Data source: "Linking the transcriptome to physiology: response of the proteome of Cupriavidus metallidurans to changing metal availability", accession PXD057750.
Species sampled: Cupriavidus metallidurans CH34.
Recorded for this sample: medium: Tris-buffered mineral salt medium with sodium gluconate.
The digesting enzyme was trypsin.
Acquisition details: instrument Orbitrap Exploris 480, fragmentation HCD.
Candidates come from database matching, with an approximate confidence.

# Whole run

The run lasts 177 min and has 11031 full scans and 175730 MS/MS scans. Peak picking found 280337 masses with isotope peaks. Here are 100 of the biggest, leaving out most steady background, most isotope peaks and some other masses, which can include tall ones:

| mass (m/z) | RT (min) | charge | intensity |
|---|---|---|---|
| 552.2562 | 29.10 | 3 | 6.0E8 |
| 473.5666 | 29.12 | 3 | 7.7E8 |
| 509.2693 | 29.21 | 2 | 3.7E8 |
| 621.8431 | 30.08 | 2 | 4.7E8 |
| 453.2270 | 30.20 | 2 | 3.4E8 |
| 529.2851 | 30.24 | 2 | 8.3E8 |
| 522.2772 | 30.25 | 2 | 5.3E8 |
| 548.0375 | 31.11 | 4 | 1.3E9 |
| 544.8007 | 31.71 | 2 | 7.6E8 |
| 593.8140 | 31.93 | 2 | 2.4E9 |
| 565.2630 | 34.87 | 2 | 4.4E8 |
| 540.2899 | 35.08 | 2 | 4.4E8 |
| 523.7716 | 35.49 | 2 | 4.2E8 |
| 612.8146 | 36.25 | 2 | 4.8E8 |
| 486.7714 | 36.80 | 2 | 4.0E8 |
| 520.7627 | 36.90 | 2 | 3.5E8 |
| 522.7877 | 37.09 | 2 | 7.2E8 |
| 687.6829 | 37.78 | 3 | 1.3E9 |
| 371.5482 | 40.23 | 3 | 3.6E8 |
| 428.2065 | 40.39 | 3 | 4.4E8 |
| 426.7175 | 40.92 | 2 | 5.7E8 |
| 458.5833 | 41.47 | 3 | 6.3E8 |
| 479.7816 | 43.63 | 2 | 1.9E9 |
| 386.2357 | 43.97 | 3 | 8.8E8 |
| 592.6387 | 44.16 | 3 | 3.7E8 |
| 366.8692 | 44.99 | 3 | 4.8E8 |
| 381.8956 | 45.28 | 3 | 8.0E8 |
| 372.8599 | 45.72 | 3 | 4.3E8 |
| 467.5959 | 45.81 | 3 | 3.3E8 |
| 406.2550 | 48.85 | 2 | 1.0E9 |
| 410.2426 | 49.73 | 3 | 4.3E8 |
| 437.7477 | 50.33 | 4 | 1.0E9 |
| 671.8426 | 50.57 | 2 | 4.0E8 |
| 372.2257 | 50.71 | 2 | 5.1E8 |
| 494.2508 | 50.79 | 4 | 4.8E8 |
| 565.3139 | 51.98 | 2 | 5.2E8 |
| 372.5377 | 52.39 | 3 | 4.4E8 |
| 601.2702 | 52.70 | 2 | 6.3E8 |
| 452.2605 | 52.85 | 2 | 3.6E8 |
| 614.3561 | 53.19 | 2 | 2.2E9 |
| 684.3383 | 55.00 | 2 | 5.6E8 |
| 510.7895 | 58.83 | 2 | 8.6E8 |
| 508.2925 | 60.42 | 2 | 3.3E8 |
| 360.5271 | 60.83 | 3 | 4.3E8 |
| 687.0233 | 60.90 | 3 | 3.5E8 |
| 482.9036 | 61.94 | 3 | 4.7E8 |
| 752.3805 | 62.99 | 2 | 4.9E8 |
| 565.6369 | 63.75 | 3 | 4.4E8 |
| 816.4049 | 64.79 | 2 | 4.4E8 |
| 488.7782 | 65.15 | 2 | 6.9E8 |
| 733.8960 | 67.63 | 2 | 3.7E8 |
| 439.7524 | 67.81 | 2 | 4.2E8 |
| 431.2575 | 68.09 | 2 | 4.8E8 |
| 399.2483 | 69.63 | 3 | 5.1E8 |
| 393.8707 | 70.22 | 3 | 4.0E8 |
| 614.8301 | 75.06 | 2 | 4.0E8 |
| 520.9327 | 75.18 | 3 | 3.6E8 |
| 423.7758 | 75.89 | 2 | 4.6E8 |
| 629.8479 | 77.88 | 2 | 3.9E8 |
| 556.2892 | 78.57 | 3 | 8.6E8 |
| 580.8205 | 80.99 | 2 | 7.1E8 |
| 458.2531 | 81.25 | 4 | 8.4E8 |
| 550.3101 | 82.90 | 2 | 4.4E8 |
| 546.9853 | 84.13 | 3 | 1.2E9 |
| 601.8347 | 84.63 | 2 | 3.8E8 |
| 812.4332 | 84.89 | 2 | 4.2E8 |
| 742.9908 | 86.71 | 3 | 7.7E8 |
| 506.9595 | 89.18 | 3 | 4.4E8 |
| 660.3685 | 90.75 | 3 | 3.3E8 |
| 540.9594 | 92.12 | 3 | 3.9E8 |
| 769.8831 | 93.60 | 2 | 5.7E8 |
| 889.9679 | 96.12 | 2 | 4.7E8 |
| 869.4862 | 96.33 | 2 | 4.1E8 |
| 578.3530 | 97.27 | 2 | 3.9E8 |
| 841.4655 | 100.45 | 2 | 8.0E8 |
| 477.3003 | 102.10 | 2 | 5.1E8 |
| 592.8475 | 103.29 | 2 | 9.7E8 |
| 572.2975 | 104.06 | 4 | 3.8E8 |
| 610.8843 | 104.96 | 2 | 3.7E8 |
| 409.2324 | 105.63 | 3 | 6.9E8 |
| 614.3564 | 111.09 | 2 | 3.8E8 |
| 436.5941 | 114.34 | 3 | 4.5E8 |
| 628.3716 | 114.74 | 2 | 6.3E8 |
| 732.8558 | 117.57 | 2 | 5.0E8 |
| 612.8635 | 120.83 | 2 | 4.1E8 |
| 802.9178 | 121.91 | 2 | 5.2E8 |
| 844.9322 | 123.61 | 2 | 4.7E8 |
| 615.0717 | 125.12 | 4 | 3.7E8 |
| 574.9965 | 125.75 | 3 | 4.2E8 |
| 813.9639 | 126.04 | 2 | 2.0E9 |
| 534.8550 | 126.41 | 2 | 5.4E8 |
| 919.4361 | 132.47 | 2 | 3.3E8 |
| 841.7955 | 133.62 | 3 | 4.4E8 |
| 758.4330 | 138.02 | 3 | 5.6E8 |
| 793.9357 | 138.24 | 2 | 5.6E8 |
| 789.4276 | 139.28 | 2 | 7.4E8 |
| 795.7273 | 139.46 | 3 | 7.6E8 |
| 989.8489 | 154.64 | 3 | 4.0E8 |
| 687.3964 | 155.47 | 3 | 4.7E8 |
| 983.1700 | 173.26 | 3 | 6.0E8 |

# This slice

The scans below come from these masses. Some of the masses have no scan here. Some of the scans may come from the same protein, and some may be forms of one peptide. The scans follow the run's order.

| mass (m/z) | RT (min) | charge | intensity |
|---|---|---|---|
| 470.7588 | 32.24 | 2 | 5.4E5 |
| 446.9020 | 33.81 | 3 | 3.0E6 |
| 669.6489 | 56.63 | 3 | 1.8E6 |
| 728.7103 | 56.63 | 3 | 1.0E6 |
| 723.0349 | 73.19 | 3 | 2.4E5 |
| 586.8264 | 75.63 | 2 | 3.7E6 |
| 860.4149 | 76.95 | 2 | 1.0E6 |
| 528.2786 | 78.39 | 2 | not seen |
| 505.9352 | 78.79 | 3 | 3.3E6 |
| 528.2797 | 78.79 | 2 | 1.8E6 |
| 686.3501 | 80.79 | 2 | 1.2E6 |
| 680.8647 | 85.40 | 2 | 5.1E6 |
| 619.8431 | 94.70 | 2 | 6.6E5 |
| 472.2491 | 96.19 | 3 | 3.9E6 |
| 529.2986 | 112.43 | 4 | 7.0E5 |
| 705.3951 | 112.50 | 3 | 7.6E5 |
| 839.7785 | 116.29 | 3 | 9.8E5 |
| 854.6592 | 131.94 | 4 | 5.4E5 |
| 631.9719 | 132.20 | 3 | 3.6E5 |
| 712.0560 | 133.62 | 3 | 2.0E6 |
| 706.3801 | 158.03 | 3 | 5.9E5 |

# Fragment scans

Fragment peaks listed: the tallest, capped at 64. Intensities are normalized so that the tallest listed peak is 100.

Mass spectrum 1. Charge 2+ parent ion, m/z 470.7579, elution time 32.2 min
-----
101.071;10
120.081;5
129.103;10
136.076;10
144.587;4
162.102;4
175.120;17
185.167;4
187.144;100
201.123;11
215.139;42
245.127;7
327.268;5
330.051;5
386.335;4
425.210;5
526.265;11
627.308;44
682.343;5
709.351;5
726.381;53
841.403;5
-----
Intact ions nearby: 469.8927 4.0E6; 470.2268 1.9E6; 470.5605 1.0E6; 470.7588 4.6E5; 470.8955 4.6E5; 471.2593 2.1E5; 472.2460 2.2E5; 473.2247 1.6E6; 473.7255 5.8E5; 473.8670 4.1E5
Candidate peptides:
#1 TLVTTYSR - 95%
Protein: 4Fe-4S ferredoxin, iron-sulfur binding protein (Rmet_2764, Q1LJN9)
Peak labels:
- immonium Y, 136.08
- y1, 175.12
- a2, 187.14
- int. VT, 201.12
- b2, 215.14
- y2-NH3, 245.13
- y3, 425.21
- y4, 526.27
- y5, 627.31
- y6-NH3, 709.35
- y6, 726.38

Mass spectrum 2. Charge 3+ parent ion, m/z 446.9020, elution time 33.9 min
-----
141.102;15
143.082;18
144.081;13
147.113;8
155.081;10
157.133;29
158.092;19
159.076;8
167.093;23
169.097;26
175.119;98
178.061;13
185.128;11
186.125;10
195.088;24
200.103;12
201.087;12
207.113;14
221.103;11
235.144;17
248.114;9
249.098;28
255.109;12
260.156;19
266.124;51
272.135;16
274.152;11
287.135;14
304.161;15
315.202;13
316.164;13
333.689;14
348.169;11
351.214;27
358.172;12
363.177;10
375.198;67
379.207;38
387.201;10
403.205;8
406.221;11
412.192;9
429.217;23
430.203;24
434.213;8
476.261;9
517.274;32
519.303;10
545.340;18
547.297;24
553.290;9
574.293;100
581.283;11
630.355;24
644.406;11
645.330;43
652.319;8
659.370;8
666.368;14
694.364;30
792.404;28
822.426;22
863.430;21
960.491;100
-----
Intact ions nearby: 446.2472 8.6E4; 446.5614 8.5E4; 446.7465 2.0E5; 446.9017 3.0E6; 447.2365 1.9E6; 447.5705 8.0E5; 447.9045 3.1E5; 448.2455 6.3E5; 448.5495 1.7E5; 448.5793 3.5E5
Candidate peptides:
#1 LAGHPAFAGAAAER - 99%
Protein: 4Fe-4S ferredoxin, iron-sulfur binding protein (Rmet_2764, Q1LJN9)
Peak labels:
- int. PA-CO, 141.10
- int. AA, 143.08
- a2, 157.13
- y1-NH3, 158.09
- int. GH-CO, 167.09
- int. PA, 169.10
- y1, 175.12
- b2, 185.13
- int. GH, 195.09
- int. AGA, 200.10
- int. AE, 201.09
- int. AGH, 266.12
- b6++, 274.15
- y2-NH3, 287.14
- y2, 304.16
- int. PAF, 316.16
- a4, 351.21
- y3-NH3, 358.17
- int. AGHP, 363.18
- y3, 375.20
- b4, 379.21
- int. PAFA, 387.20
- b5, 476.26
- y5, 517.27
- a6, 519.30
- b6, 547.30
- y6, 574.29
- y7, 645.33
- a7, 666.37
- b7, 694.36
- y8, 792.40
- b9, 822.43
- y9, 863.43
- y10, 960.49

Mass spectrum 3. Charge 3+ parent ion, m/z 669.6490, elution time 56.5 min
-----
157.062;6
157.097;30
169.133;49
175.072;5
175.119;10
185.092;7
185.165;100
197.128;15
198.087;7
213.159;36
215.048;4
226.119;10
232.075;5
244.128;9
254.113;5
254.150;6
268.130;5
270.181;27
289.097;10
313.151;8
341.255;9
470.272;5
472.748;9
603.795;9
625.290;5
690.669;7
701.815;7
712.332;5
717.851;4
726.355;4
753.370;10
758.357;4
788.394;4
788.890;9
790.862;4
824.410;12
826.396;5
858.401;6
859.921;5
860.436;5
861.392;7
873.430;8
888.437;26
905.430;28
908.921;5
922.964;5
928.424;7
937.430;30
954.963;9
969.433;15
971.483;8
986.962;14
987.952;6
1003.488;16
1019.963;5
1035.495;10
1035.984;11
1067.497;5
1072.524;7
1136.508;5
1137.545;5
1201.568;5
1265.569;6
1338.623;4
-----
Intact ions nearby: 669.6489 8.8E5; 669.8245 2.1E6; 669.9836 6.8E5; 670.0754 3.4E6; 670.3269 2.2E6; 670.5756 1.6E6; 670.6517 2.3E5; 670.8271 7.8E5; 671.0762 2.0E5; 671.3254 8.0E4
Candidate peptides:
#1 AC[Carbamidomethyl]GAAAAIDFDRPAATESGR - 99%
Protein: 4Fe-4S ferredoxin, iron-sulfur binding protein (Rmet_2764, Q1LJN9)
Peak labels:
- y1, 175.12
- b2, 232.08
- b3, 289.10
- y9++, 472.75
- y11++, 603.80
- y13++, 717.85
- y14++, 753.37
- y8, 788.39
- y15++, 788.89
- y16++, 824.41
- y17++, 859.92
- y18++, 888.44

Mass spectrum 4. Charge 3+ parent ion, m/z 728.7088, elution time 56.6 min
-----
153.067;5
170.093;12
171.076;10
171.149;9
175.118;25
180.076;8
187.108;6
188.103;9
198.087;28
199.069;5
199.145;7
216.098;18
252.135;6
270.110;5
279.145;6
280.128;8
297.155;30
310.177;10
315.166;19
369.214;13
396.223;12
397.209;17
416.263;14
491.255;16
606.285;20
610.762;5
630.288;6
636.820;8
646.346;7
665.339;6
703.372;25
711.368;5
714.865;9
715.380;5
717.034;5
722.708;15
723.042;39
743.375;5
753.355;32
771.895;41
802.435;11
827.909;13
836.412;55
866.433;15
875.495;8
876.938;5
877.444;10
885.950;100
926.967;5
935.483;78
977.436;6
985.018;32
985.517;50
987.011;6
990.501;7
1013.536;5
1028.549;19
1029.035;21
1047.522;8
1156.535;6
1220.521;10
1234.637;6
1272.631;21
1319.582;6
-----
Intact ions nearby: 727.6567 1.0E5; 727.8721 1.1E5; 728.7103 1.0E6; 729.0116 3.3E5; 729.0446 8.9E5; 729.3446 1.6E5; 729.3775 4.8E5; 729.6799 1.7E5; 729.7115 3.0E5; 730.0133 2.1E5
Candidate peptides:
#1 QSVVVENRPGAGGMVGTEVAAR - 99%
Protein: Extra-cytoplasmic Solute Receptor (bug, Q1LK53)
Peak labels:
- int. VV-CO, 171.15
- y1, 175.12
- int. SV, 187.11
- a2, 188.10
- b2-H2O, 198.09
- b2-NH3, 199.07
- int. VV, 199.15
- b2, 216.10
- b3-H2O, 297.16
- b3, 315.17
- b4-H2O, 396.22
- b4-NH3, 397.21
- y4, 416.26
- y14++, 636.82
- y6, 646.35
- y7, 703.37
- y15++, 714.87
- p-H2O+++, 722.71
- p-NH3+++, 723.04
- y16++, 771.90
- y8, 802.44
- y17-NH3++, 827.91
- y17++, 836.41
- y18-H2O++, 876.94
- y18-NH3++, 877.44
- y18++, 885.95
- y19-NH3++, 926.97
- y19++, 935.48
- y20++, 985.02
- y20++ M+1, 985.52
- y10, 990.50
- y11, 1047.52
- y14, 1272.63

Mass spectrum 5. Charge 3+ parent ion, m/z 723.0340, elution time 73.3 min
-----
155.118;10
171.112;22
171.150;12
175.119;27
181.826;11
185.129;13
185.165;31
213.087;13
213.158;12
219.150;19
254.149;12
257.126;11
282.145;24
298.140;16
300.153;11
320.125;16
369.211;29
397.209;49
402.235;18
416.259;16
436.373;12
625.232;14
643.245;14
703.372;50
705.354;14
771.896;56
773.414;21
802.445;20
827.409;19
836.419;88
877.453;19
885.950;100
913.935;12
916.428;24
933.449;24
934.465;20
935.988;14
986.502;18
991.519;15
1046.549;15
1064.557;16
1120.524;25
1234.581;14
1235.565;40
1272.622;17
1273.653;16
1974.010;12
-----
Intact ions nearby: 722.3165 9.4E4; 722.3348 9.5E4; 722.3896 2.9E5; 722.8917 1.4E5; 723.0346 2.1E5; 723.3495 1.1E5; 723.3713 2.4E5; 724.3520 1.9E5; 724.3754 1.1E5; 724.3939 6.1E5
Against scan 4, the neutral mass is about 17.02 Da lighter. The peaks in common include that scan's y1, y4, y7, y8, y14, y16++, y17++ and y18++. Shifted by that mass: that scan's b3 to 298.14.
Candidate peptides:
#1 [Gln->pyro-Glu]-QSVVVENRPGAGGMVGTEVAAR - 90%
Protein: Extra-cytoplasmic Solute Receptor (bug, Q1LK53)
Peak labels:
- int. VA, 171.11
- y1, 175.12
- b3, 298.14
- a4, 369.21
- b4, 397.21
- y4, 416.26
- y7, 703.37
- y16++, 771.90
- y8, 802.45
- y17-H2O++, 827.41
- y17++, 836.42
- b8-H2O, 877.45
- y18++, 885.95
- y14, 1272.62

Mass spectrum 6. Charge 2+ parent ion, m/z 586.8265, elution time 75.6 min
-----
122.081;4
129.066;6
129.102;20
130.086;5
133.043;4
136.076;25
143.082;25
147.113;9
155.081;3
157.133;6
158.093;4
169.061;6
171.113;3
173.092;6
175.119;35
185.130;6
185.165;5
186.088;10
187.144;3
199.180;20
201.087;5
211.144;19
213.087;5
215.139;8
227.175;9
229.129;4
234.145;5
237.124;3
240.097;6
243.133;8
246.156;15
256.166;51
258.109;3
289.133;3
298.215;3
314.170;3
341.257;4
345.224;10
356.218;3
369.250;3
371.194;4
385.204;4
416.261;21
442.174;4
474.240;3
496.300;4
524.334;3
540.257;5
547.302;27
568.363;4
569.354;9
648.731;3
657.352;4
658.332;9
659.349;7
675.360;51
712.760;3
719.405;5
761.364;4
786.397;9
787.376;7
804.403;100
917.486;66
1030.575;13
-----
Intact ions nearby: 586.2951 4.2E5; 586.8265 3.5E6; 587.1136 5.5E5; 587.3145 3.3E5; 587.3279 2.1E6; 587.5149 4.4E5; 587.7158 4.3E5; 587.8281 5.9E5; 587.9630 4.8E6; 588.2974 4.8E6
Candidate peptides:
#1 AALLEQMAVAR - 99%
Protein: 4Fe-4S ferredoxin, iron-sulfur binding protein (Rmet_2764, Q1LJN9)
Peak labels:
- b2, 143.08
- int. AL-CO, 157.13
- y1-NH3, 158.09
- int. AV, 171.11
- y1, 175.12
- int. AL, 185.13
- int. LL-CO, 199.18
- int. LE-CO, 215.14
- int. LL, 227.18
- y2-NH3, 229.13
- int. EQ-H2O, 240.10
- int. LE, 243.13
- y2, 246.16
- b3, 256.17
- int. EQ, 258.11
- int. ALL, 298.22
- a4, 341.26
- y3, 345.22
- int. LLE, 356.22
- b4, 369.25
- int. LEQ, 371.19
- y4, 416.26
- y5, 547.30
- y6-NH3, 658.33
- y6, 675.36
- y7-H2O, 786.40
- y7-NH3, 787.38
- y7, 804.40
- y8, 917.49
- y9, 1030.58

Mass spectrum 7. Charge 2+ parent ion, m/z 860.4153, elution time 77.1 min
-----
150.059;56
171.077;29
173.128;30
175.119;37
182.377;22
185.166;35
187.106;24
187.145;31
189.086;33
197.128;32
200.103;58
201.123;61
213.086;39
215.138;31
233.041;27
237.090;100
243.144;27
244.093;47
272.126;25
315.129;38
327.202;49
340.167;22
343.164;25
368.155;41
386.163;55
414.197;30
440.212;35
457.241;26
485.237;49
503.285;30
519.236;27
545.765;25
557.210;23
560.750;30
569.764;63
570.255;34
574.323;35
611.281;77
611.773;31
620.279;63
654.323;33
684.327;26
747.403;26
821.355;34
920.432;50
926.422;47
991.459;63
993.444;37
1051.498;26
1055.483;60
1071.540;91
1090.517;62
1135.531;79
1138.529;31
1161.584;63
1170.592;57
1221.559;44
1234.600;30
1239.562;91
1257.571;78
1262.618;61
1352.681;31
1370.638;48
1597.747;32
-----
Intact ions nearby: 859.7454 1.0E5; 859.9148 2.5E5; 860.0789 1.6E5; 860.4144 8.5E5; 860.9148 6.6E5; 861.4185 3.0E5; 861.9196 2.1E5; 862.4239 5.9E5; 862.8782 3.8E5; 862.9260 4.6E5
Candidate peptides: none found
Part of the spectrum fits: IVNMTAVAVAEC[Carbamidomethyl]NATR (2+), giving y1 175.12, b3 327.20, y7 821.36, y8 920.43, y9 991.46, y12 1262.62

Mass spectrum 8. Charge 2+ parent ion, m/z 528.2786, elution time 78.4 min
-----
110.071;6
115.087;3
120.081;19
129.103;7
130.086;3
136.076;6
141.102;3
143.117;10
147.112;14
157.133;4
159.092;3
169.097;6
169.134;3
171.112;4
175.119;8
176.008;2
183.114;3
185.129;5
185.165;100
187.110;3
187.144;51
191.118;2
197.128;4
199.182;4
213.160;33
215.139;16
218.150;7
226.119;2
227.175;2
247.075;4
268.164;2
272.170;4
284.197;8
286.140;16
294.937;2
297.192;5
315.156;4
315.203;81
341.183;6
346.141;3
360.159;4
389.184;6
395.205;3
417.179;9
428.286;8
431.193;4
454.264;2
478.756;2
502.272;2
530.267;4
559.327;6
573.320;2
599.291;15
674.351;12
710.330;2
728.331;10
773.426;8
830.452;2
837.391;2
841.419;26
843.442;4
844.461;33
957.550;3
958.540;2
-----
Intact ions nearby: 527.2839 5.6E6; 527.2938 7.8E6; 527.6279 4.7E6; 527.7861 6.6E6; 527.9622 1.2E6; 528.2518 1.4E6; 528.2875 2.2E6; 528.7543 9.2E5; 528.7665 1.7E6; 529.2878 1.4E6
Candidate peptides:
#1 TILEGFGYR - 99%
Protein: 4Fe-4S ferredoxin, iron-sulfur binding protein (Rmet_2764, Q1LJN9)
Peak labels:
- immonium F, 120.08
- immonium Y, 136.08
- y1, 175.12
- a2, 187.14
- b2-H2O, 197.13
- b2, 215.14
- y3, 395.21
- y5, 599.29
- y6-H2O, 710.33
- y6, 728.33
- y7, 841.42
Looks chimeric with: VIAVDMLPAK (2+), giving y1 147.11, b2 213.16, y2 218.15, b3 284.20, y3 315.20, y4 428.29, y5 559.33, y6 674.35, y7 773.43, y8 844.46

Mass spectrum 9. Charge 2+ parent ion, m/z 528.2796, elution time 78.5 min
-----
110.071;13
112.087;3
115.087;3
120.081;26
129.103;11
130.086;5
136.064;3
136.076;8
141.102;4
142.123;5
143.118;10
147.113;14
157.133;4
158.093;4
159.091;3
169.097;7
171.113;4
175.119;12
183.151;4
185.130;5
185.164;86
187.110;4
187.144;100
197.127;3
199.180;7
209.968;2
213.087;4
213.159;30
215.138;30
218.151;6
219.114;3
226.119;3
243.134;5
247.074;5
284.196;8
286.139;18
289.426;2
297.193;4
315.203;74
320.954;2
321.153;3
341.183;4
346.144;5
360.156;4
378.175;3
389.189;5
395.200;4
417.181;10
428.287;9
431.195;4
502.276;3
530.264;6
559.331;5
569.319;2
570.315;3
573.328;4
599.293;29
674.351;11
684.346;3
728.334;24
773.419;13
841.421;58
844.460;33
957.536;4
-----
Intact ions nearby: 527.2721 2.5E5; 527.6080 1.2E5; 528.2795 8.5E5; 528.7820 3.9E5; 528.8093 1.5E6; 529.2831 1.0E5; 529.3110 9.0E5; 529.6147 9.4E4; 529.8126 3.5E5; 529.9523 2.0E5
Same precursor as scan 8 and at about the same time. The peaks in common include that scan's b2, y1, y3, y5, y6 and y7.
Candidate peptides:
#1 TILEGFGYR - 99%
Protein: 4Fe-4S ferredoxin, iron-sulfur binding protein (Rmet_2764, Q1LJN9)
Peak labels:
- immonium R-NH3, 112.09
- immonium F, 120.08
- immonium Y, 136.08
- y1-NH3, 158.09
- y1, 175.12
- a2, 187.14
- b2-H2O, 197.13
- b2, 215.14
- y2-NH3, 321.15
- y3-NH3, 378.18
- y3, 395.20
- y5, 599.29
- y6, 728.33
- y7, 841.42
Looks chimeric with: VIAVDMLPAK (2+), giving y1 147.11, b2 213.16, y2 218.15, b3 284.20, y3 315.20, y4 428.29, y6 674.35, y7 773.42, y8 844.46, y9 957.54

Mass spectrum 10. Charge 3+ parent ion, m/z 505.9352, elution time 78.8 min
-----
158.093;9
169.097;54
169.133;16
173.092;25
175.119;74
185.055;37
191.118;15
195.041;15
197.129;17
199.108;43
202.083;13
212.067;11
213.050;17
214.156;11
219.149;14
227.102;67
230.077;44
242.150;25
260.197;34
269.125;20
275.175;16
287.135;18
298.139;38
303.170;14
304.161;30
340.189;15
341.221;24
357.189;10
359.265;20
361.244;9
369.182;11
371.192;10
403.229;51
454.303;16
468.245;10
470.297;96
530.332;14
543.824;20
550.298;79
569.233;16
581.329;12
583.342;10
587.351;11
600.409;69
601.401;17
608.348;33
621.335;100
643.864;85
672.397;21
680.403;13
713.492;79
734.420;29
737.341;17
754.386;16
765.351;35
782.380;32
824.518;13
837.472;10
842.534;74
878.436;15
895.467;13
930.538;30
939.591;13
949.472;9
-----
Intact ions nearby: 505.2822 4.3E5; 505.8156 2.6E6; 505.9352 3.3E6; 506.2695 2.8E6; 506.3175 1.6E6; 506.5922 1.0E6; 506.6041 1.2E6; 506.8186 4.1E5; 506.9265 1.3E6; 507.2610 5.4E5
Candidate peptides:
#1 DNAERPVLAFVER - 99%
Protein: 4Fe-4S ferredoxin, iron-sulfur binding protein (Rmet_2764, Q1LJN9)
Peak labels:
- y1-NH3, 158.09
- int. PV-CO, 169.13
- y1, 175.12
- int. PV, 197.13
- a2, 202.08
- b2-H2O, 212.07
- b2-NH3, 213.05
- b2, 230.08
- y2-NH3, 287.14
- y2, 304.16
- int. AER, 357.19
- y3, 403.23
- y9++, 543.82
- y4, 550.30
- b5-NH3, 569.23
- y10++, 608.35
- y5, 621.34
- y11++, 643.86
- y6, 734.42
- a7, 754.39
- b7-NH3, 765.35
- b7, 782.38
- b8-NH3, 878.44
- b8, 895.47
- y8, 930.54
- b9-NH3, 949.47

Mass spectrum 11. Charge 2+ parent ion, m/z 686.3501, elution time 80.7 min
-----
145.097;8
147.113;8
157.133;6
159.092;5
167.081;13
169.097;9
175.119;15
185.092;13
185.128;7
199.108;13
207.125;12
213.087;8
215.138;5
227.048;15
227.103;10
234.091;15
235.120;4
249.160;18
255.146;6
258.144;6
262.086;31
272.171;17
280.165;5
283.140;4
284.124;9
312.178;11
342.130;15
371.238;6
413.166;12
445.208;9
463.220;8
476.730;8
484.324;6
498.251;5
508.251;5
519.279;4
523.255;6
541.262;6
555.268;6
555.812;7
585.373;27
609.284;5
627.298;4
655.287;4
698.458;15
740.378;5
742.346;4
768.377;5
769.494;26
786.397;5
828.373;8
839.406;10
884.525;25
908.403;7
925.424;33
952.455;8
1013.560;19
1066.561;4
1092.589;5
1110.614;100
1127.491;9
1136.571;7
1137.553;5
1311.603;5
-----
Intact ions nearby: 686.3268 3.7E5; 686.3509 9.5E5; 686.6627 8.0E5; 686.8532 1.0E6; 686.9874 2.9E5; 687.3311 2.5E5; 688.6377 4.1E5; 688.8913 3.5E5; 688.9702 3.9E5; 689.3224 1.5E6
Candidate peptides:
#1 TC[Carbamidomethyl]PEDAITLVPR - 99%
Protein: 4Fe-4S ferredoxin, iron-sulfur binding protein (Rmet_2764, Q1LJN9)
Peak labels:
- int. AI-CO, 157.13
- y1, 175.12
- int. AI, 185.13
- int. PE-CO, 199.11
- int. IT, 215.14
- int. PE, 227.10
- a2, 234.09
- y2-NH3, 255.15
- b2, 262.09
- y2, 272.17
- int. PED, 342.13
- y3, 371.24
- int. PEDA, 413.17
- y4, 484.32
- y10++, 555.81
- y5, 585.37
- int. PEDAIT, 627.30
- y6, 698.46
- y7, 769.49
- y8, 884.53
- y9, 1013.56
- y10, 1110.61

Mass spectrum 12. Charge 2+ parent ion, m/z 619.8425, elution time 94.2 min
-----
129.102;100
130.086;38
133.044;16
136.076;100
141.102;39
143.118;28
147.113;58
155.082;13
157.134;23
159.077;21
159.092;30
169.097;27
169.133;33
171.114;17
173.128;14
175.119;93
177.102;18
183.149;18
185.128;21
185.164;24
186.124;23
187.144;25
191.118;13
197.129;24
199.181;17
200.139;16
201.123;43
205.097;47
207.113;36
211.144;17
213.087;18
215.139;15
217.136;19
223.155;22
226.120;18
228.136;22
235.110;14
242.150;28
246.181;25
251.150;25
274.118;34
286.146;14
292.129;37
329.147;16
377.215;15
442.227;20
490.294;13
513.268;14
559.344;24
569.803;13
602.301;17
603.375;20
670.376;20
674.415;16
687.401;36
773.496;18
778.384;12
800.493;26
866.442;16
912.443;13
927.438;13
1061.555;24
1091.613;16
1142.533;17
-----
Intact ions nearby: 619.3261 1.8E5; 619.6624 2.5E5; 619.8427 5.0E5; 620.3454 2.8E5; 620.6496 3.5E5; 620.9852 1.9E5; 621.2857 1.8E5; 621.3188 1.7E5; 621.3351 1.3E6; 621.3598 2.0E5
Candidate peptides:
#1 FGSFIQAEIVK - 99%
Protein: Extra-cytoplasmic Solute Receptor (bug, Q1LK53)
Peak labels:
- y1-H2O, 129.10
- y1-NH3, 130.09
- y1, 147.11
- a2, 177.10
- b2, 205.10
- y2, 246.18
- b3-H2O, 274.12
- b3, 292.13
- int. QAE, 329.15
- int. IQAE, 442.23
- y5, 559.34
- y6-NH3, 670.38
- y6, 687.40
- y7, 800.49
- y10, 1091.61

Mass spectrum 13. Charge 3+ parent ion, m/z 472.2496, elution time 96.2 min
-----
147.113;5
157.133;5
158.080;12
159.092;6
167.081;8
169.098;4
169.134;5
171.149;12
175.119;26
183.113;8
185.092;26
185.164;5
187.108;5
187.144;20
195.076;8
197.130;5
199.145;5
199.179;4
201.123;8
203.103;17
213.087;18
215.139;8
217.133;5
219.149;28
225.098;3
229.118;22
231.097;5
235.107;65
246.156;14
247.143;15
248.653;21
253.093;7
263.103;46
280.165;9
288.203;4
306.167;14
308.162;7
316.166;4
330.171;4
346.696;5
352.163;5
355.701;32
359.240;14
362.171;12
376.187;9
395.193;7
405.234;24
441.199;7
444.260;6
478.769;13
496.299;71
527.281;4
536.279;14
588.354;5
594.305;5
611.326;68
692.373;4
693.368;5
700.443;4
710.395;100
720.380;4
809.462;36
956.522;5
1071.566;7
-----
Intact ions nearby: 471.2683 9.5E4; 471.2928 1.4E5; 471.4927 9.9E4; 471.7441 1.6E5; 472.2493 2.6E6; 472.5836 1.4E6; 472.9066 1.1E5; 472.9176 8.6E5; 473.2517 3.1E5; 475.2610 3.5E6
Candidate peptides:
#1 ETLDFVVDHLAR - 99%
Protein: 4Fe-4S ferredoxin, iron-sulfur binding protein (Rmet_2764, Q1LJN9)
Peak labels:
- int. VV-CO, 171.15
- y1, 175.12
- int. TL-CO, 187.14
- int. TL-H2O, 197.13
- int. VV, 199.15
- int. LD-CO, 201.12
- a2, 203.10
- b2-H2O, 213.09
- int. TL, 215.14
- int. FV-CO, 219.15
- int. DH-CO, 225.10
- int. LD, 229.12
- b2, 231.10
- int. DF-CO, 235.11
- y2, 246.16
- int. FV, 247.14
- y4++, 248.65
- int. DH, 253.09
- int. DF, 263.10
- y5++, 306.17
- y6-H2O++, 346.70
- int. VDH, 352.16
- y6++, 355.70
- y3, 359.24
- int. DFV, 362.17
- int. LDF, 376.19
- y7++, 405.23
- b4-H2O, 441.20
- y8++, 478.77
- y4, 496.30
- y9-H2O++, 527.28
- y9++, 536.28
- y5, 611.33
- y6-NH3, 693.37
- y6, 710.40
- y7, 809.46
- y8, 956.52
- y9, 1071.57

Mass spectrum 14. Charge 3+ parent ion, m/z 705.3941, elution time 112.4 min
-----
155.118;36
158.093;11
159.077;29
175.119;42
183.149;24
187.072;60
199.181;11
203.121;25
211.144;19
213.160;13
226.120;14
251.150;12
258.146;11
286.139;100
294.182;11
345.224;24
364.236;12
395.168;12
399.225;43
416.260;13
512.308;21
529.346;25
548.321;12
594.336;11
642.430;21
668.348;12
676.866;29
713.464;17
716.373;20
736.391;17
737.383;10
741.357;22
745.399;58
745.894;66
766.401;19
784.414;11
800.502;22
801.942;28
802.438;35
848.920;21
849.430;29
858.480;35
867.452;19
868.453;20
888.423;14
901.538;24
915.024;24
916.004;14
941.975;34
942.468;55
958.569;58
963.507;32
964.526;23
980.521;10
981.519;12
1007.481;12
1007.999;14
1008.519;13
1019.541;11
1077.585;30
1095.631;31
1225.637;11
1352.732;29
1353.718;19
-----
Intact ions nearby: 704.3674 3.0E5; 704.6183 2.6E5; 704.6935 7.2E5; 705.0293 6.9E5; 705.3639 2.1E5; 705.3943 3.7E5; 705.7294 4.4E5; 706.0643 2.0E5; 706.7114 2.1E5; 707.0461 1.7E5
Candidate peptides:
#1 DAVLLIHGAEHGTSAILALGR - 99%
Protein: 4Fe-4S ferredoxin, iron-sulfur binding protein (Rmet_2764, Q1LJN9)
Peak labels:
- y1-NH3, 158.09
- a2, 159.08
- y1, 175.12
- b2, 187.07
- int. VL, 213.16
- int. IH, 251.15
- a3, 258.15
- b3, 286.14
- y3, 345.22
- int. LIH, 364.24
- int. HGAE, 395.17
- b4, 399.23
- y4, 416.26
- b5, 512.31
- y5, 529.35
- y11++, 548.32
- y6, 642.43
- y14-NH3++, 668.35
- y14++, 676.87
- y7, 713.46
- y15-H2O++, 736.39
- y15++, 745.40
- y15++ M+1, 745.89
- b16-H2O++, 784.41
- y8, 800.50
- y16++, 801.94
- y16++ M+1, 802.44
- y17++, 858.48
- y9, 901.54
- y18++, 915.02
- y10, 958.57
- b10, 1019.54
- y11, 1095.63
- y14, 1352.73

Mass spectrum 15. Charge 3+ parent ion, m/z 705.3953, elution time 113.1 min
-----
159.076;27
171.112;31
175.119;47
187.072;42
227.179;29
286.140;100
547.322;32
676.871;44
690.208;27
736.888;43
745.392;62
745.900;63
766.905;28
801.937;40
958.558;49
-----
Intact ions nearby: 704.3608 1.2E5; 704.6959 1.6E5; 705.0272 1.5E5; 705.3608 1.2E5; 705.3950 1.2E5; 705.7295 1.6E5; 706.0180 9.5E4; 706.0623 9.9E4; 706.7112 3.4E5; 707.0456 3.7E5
The same precursor as scan 14. The peaks in common include that scan's b2, b3, y1, y10, y14++, y15++ and y16++.
Candidate peptides:
#1 DAVLLIHGAEHGTSAILALGR - 90%
Protein: 4Fe-4S ferredoxin, iron-sulfur binding protein (Rmet_2764, Q1LJN9)
Peak labels:
- a2, 159.08
- int. AV, 171.11
- y1, 175.12
- b2, 187.07
- b3, 286.14
- y14++, 676.87
- b15++, 736.89
- y15++, 745.39
- y15++ M+1, 745.90
- y16++, 801.94
- y10, 958.56

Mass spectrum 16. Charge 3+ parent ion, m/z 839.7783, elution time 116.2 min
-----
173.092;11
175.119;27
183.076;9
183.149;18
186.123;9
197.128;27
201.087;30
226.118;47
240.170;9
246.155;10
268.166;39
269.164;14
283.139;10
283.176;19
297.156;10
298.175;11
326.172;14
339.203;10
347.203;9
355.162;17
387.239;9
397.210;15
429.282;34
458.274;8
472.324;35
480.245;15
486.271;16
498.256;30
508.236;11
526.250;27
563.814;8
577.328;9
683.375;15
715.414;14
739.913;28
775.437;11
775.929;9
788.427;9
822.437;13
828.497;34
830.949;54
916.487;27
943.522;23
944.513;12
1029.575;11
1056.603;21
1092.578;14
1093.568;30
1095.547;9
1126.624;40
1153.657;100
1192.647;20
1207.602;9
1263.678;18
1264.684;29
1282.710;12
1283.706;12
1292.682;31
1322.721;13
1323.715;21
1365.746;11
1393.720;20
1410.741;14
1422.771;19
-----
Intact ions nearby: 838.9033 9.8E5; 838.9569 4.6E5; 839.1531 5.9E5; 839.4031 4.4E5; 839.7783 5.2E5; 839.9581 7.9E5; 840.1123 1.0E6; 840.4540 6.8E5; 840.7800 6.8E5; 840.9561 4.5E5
Candidate peptides:
#1 NAPVPAETMALPAGAPLGAVQVDTAR - 90%
Protein: 4Fe-4S ferredoxin, iron-sulfur binding protein (Rmet_2764, Q1LJN9)
Peak labels:
- y1, 175.12
- y2, 246.16
- b3, 283.14
- y3, 347.20
- y11++, 563.81
- y7, 788.43
- y9, 916.49
- y10, 1029.58
- b11, 1095.55
- y11, 1126.62
- y15, 1422.77

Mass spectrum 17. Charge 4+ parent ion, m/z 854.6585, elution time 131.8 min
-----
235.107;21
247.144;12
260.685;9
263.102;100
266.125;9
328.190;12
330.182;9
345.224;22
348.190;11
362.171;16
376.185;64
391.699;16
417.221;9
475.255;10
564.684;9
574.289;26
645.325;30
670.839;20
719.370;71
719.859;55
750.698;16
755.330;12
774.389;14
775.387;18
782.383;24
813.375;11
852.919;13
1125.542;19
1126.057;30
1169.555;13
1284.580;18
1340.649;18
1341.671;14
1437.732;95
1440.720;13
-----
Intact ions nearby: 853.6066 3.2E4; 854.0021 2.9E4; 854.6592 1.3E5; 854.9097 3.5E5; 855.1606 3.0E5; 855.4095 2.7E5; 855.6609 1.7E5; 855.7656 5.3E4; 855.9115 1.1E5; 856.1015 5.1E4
Candidate peptides:
#1 FDIVFDLNDSPAFTMHQPPQGYLHAGGDVAR - 90%
Protein: 4Fe-4S ferredoxin, iron-sulfur binding protein (Rmet_2764, Q1LJN9)
Peak labels:
- a2, 235.11
- int. VF, 247.14
- b2, 263.10
- int. HQ, 266.13
- y3, 345.22
- a3, 348.19
- int. VFD, 362.17
- b3, 376.19
- y8++, 391.70
- b4, 475.26
- y6, 574.29
- y7, 645.33
- y13++, 670.84
- y14++, 719.37
- y21+++, 750.70
- y15-H2O++, 774.39
- y8, 782.38
- y21++, 1125.54
- y13, 1340.65
- y14, 1437.73

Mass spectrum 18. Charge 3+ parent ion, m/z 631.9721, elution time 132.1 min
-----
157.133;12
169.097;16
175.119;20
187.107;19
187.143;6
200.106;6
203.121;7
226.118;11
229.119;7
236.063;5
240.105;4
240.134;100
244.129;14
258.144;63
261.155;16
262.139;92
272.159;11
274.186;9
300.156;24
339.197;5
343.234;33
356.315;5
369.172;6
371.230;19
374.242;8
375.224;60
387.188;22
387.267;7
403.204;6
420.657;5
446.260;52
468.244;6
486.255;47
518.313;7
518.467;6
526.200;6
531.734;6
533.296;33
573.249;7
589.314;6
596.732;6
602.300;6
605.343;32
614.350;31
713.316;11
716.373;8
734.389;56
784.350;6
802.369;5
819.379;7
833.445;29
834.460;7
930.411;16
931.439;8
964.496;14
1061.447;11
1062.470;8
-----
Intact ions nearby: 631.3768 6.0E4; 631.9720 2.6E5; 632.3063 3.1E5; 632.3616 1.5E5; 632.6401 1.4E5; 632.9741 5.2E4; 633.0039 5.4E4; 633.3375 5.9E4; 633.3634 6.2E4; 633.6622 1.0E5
Candidate peptides:
#1 C[Pyro-carbamidomethyl]GKPFGTAQMVESMLVR - 70%
Protein: 4Fe-4S ferredoxin, iron-sulfur binding protein (Rmet_2764, Q1LJN9), if the peptide is right
Peak labels:
- y1, 175.12
- y2, 274.19
- y3, 387.27
- y4, 518.31
- b5, 573.25
- y5, 605.34
- b7-H2O, 713.32
- y6-H2O, 716.37
- y6, 734.39
- b8-H2O, 784.35
- b8, 802.37
- y7, 833.45
- b9, 930.41
- y8, 964.50
- b10, 1061.45

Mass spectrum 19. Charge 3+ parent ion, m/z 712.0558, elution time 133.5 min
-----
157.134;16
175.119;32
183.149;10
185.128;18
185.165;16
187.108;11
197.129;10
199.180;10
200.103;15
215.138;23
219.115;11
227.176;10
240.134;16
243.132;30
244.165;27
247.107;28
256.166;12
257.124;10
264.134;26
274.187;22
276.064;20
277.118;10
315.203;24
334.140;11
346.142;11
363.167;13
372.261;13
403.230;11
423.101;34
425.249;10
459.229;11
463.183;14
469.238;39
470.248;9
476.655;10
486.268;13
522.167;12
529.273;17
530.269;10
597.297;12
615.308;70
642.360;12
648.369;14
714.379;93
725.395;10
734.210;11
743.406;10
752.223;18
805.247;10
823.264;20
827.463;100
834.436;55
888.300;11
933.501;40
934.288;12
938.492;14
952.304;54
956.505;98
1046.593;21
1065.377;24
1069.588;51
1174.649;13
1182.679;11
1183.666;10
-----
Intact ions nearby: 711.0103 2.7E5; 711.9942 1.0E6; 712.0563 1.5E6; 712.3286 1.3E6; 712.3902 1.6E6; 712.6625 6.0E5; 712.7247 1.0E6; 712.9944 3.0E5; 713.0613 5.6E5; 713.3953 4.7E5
Candidate peptides:
#1 QYALALTAQQLVGEFEKPK - 90%
Protein: 4Fe-4S ferredoxin, iron-sulfur binding protein (Rmet_2764, Q1LJN9)
Peak labels:
- y2, 244.17
- int. ALA, 256.17
- a2, 264.13
- int. GEF, 334.14
- b3-NH3, 346.14
- b3, 363.17
- y3, 372.26
- b4-NH3, 459.23
- int. GEFE, 463.18
- b5-H2O, 529.27
- b5-NH3, 530.27
- b6-H2O, 642.36
- y5, 648.37
- b7-H2O, 743.41
- y7, 834.44
- y8, 933.50
- y9, 1046.59
- y10, 1174.65
- b11-H2O, 1183.67

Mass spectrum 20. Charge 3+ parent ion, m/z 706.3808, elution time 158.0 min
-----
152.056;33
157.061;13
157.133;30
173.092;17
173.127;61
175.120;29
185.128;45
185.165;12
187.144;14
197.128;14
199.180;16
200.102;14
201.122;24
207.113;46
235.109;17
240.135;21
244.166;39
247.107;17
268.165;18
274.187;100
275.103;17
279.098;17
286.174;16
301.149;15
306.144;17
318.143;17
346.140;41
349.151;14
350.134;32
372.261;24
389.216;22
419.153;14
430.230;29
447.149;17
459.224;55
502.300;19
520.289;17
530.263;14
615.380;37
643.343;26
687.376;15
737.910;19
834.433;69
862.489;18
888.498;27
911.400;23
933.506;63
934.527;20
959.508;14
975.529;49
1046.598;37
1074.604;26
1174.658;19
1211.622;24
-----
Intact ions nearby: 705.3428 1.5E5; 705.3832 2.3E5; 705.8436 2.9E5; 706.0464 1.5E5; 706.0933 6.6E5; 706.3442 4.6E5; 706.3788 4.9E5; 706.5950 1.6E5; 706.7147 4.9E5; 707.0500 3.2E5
Compared with scan 19, this peptide measures about 17.03 Da lighter. The peaks in common include that scan's y2, y3, y7, y8, y9 and y10. Moved by the same mass: that scan's b3 to 346.14.
Candidate peptides:
#1 [Gln->pyro-Glu]-QYALALTAQQLVGEFEKPK - 99%
Protein: 4Fe-4S ferredoxin, iron-sulfur binding protein (Rmet_2764, Q1LJN9)
Peak labels:
- y2, 244.17
- a2, 247.11
- int. ALT-H2O, 268.17
- b2, 275.10
- int. ALT, 286.17
- int. TAQ, 301.15
- a3, 318.14
- b3, 346.14
- y3, 372.26
- y6++, 389.22
- b4, 459.22
- b5, 530.26
- b6, 643.34
- y12++, 687.38
- y7, 834.43
- y8, 933.51
- y9, 1046.60
- y10, 1174.66

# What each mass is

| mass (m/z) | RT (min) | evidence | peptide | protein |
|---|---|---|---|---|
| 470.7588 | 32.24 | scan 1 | TLVTTYSR | 4Fe-4S ferredoxin, iron-sulfur binding protein (Q1LJN9) |
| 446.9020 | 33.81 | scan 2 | LAGHPAFAGAAAER | 4Fe-4S ferredoxin, iron-sulfur binding protein (Q1LJN9) |
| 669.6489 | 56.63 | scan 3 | AC[Carbamidomethyl]GAAAAIDFDRPAATESGR | 4Fe-4S ferredoxin, iron-sulfur binding protein (Q1LJN9) |
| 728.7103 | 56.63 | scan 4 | QSVVVENRPGAGGMVGTEVAAR | bug |
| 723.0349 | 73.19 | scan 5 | [Gln->pyro-Glu]-QSVVVENRPGAGGMVGTEVAAR | bug |
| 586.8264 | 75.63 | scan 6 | AALLEQMAVAR | 4Fe-4S ferredoxin, iron-sulfur binding protein (Q1LJN9) |
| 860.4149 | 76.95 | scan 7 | not assigned | - |
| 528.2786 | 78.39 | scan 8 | TILEGFGYR | 4Fe-4S ferredoxin, iron-sulfur binding protein (Q1LJN9) |
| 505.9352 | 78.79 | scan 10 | DNAERPVLAFVER | 4Fe-4S ferredoxin, iron-sulfur binding protein (Q1LJN9) |
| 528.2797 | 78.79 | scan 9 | TILEGFGYR | 4Fe-4S ferredoxin, iron-sulfur binding protein (Q1LJN9) |
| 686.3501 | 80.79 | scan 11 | TC[Carbamidomethyl]PEDAITLVPR | 4Fe-4S ferredoxin, iron-sulfur binding protein (Q1LJN9) |
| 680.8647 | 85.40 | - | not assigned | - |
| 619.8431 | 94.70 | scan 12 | FGSFIQAEIVK | bug |
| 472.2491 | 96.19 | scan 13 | ETLDFVVDHLAR | 4Fe-4S ferredoxin, iron-sulfur binding protein (Q1LJN9) |
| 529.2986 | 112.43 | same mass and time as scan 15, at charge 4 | DAVLLIHGAEHGTSAILALGR | 4Fe-4S ferredoxin, iron-sulfur binding protein (Q1LJN9) |
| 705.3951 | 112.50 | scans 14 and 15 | DAVLLIHGAEHGTSAILALGR | 4Fe-4S ferredoxin, iron-sulfur binding protein (Q1LJN9) |
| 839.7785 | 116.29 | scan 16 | NAPVPAETMALPAGAPLGAVQVDTAR | 4Fe-4S ferredoxin, iron-sulfur binding protein (Q1LJN9) |
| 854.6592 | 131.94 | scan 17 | FDIVFDLNDSPAFTMHQPPQGYLHAGGDVAR | 4Fe-4S ferredoxin, iron-sulfur binding protein (Q1LJN9) |
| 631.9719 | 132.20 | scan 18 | C[Pyro-carbamidomethyl]GKPFGTAQMVESMLVR (uncertain) | 4Fe-4S ferredoxin, iron-sulfur binding protein (Q1LJN9), if the peptide is right |
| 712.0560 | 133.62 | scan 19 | QYALALTAQQLVGEFEKPK | 4Fe-4S ferredoxin, iron-sulfur binding protein (Q1LJN9) |
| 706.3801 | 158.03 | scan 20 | [Gln->pyro-Glu]-QYALALTAQQLVGEFEKPK | 4Fe-4S ferredoxin, iron-sulfur binding protein (Q1LJN9) |

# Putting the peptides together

- Scans 1, 2, 3, 6, 8, 9, 10, 11, 13, 14, 15, 16, 17, 19 and 20: 12 peptides of 4Fe-4S ferredoxin, iron-sulfur binding protein (Rmet_2764, Q1LJN9). These scans cover residues 257-326, 406-413, 418-438, 493-512, 557-594, 612-624, 635-646 and 687-700 of its 726 residues. Scan 18 may belong here too.
- Scans 4, 5 and 12: 2 peptides of Extra-cytoplasmic Solute Receptor (bug, Q1LK53). These scans cover residues 63-84 and 304-314 of its 327 residues.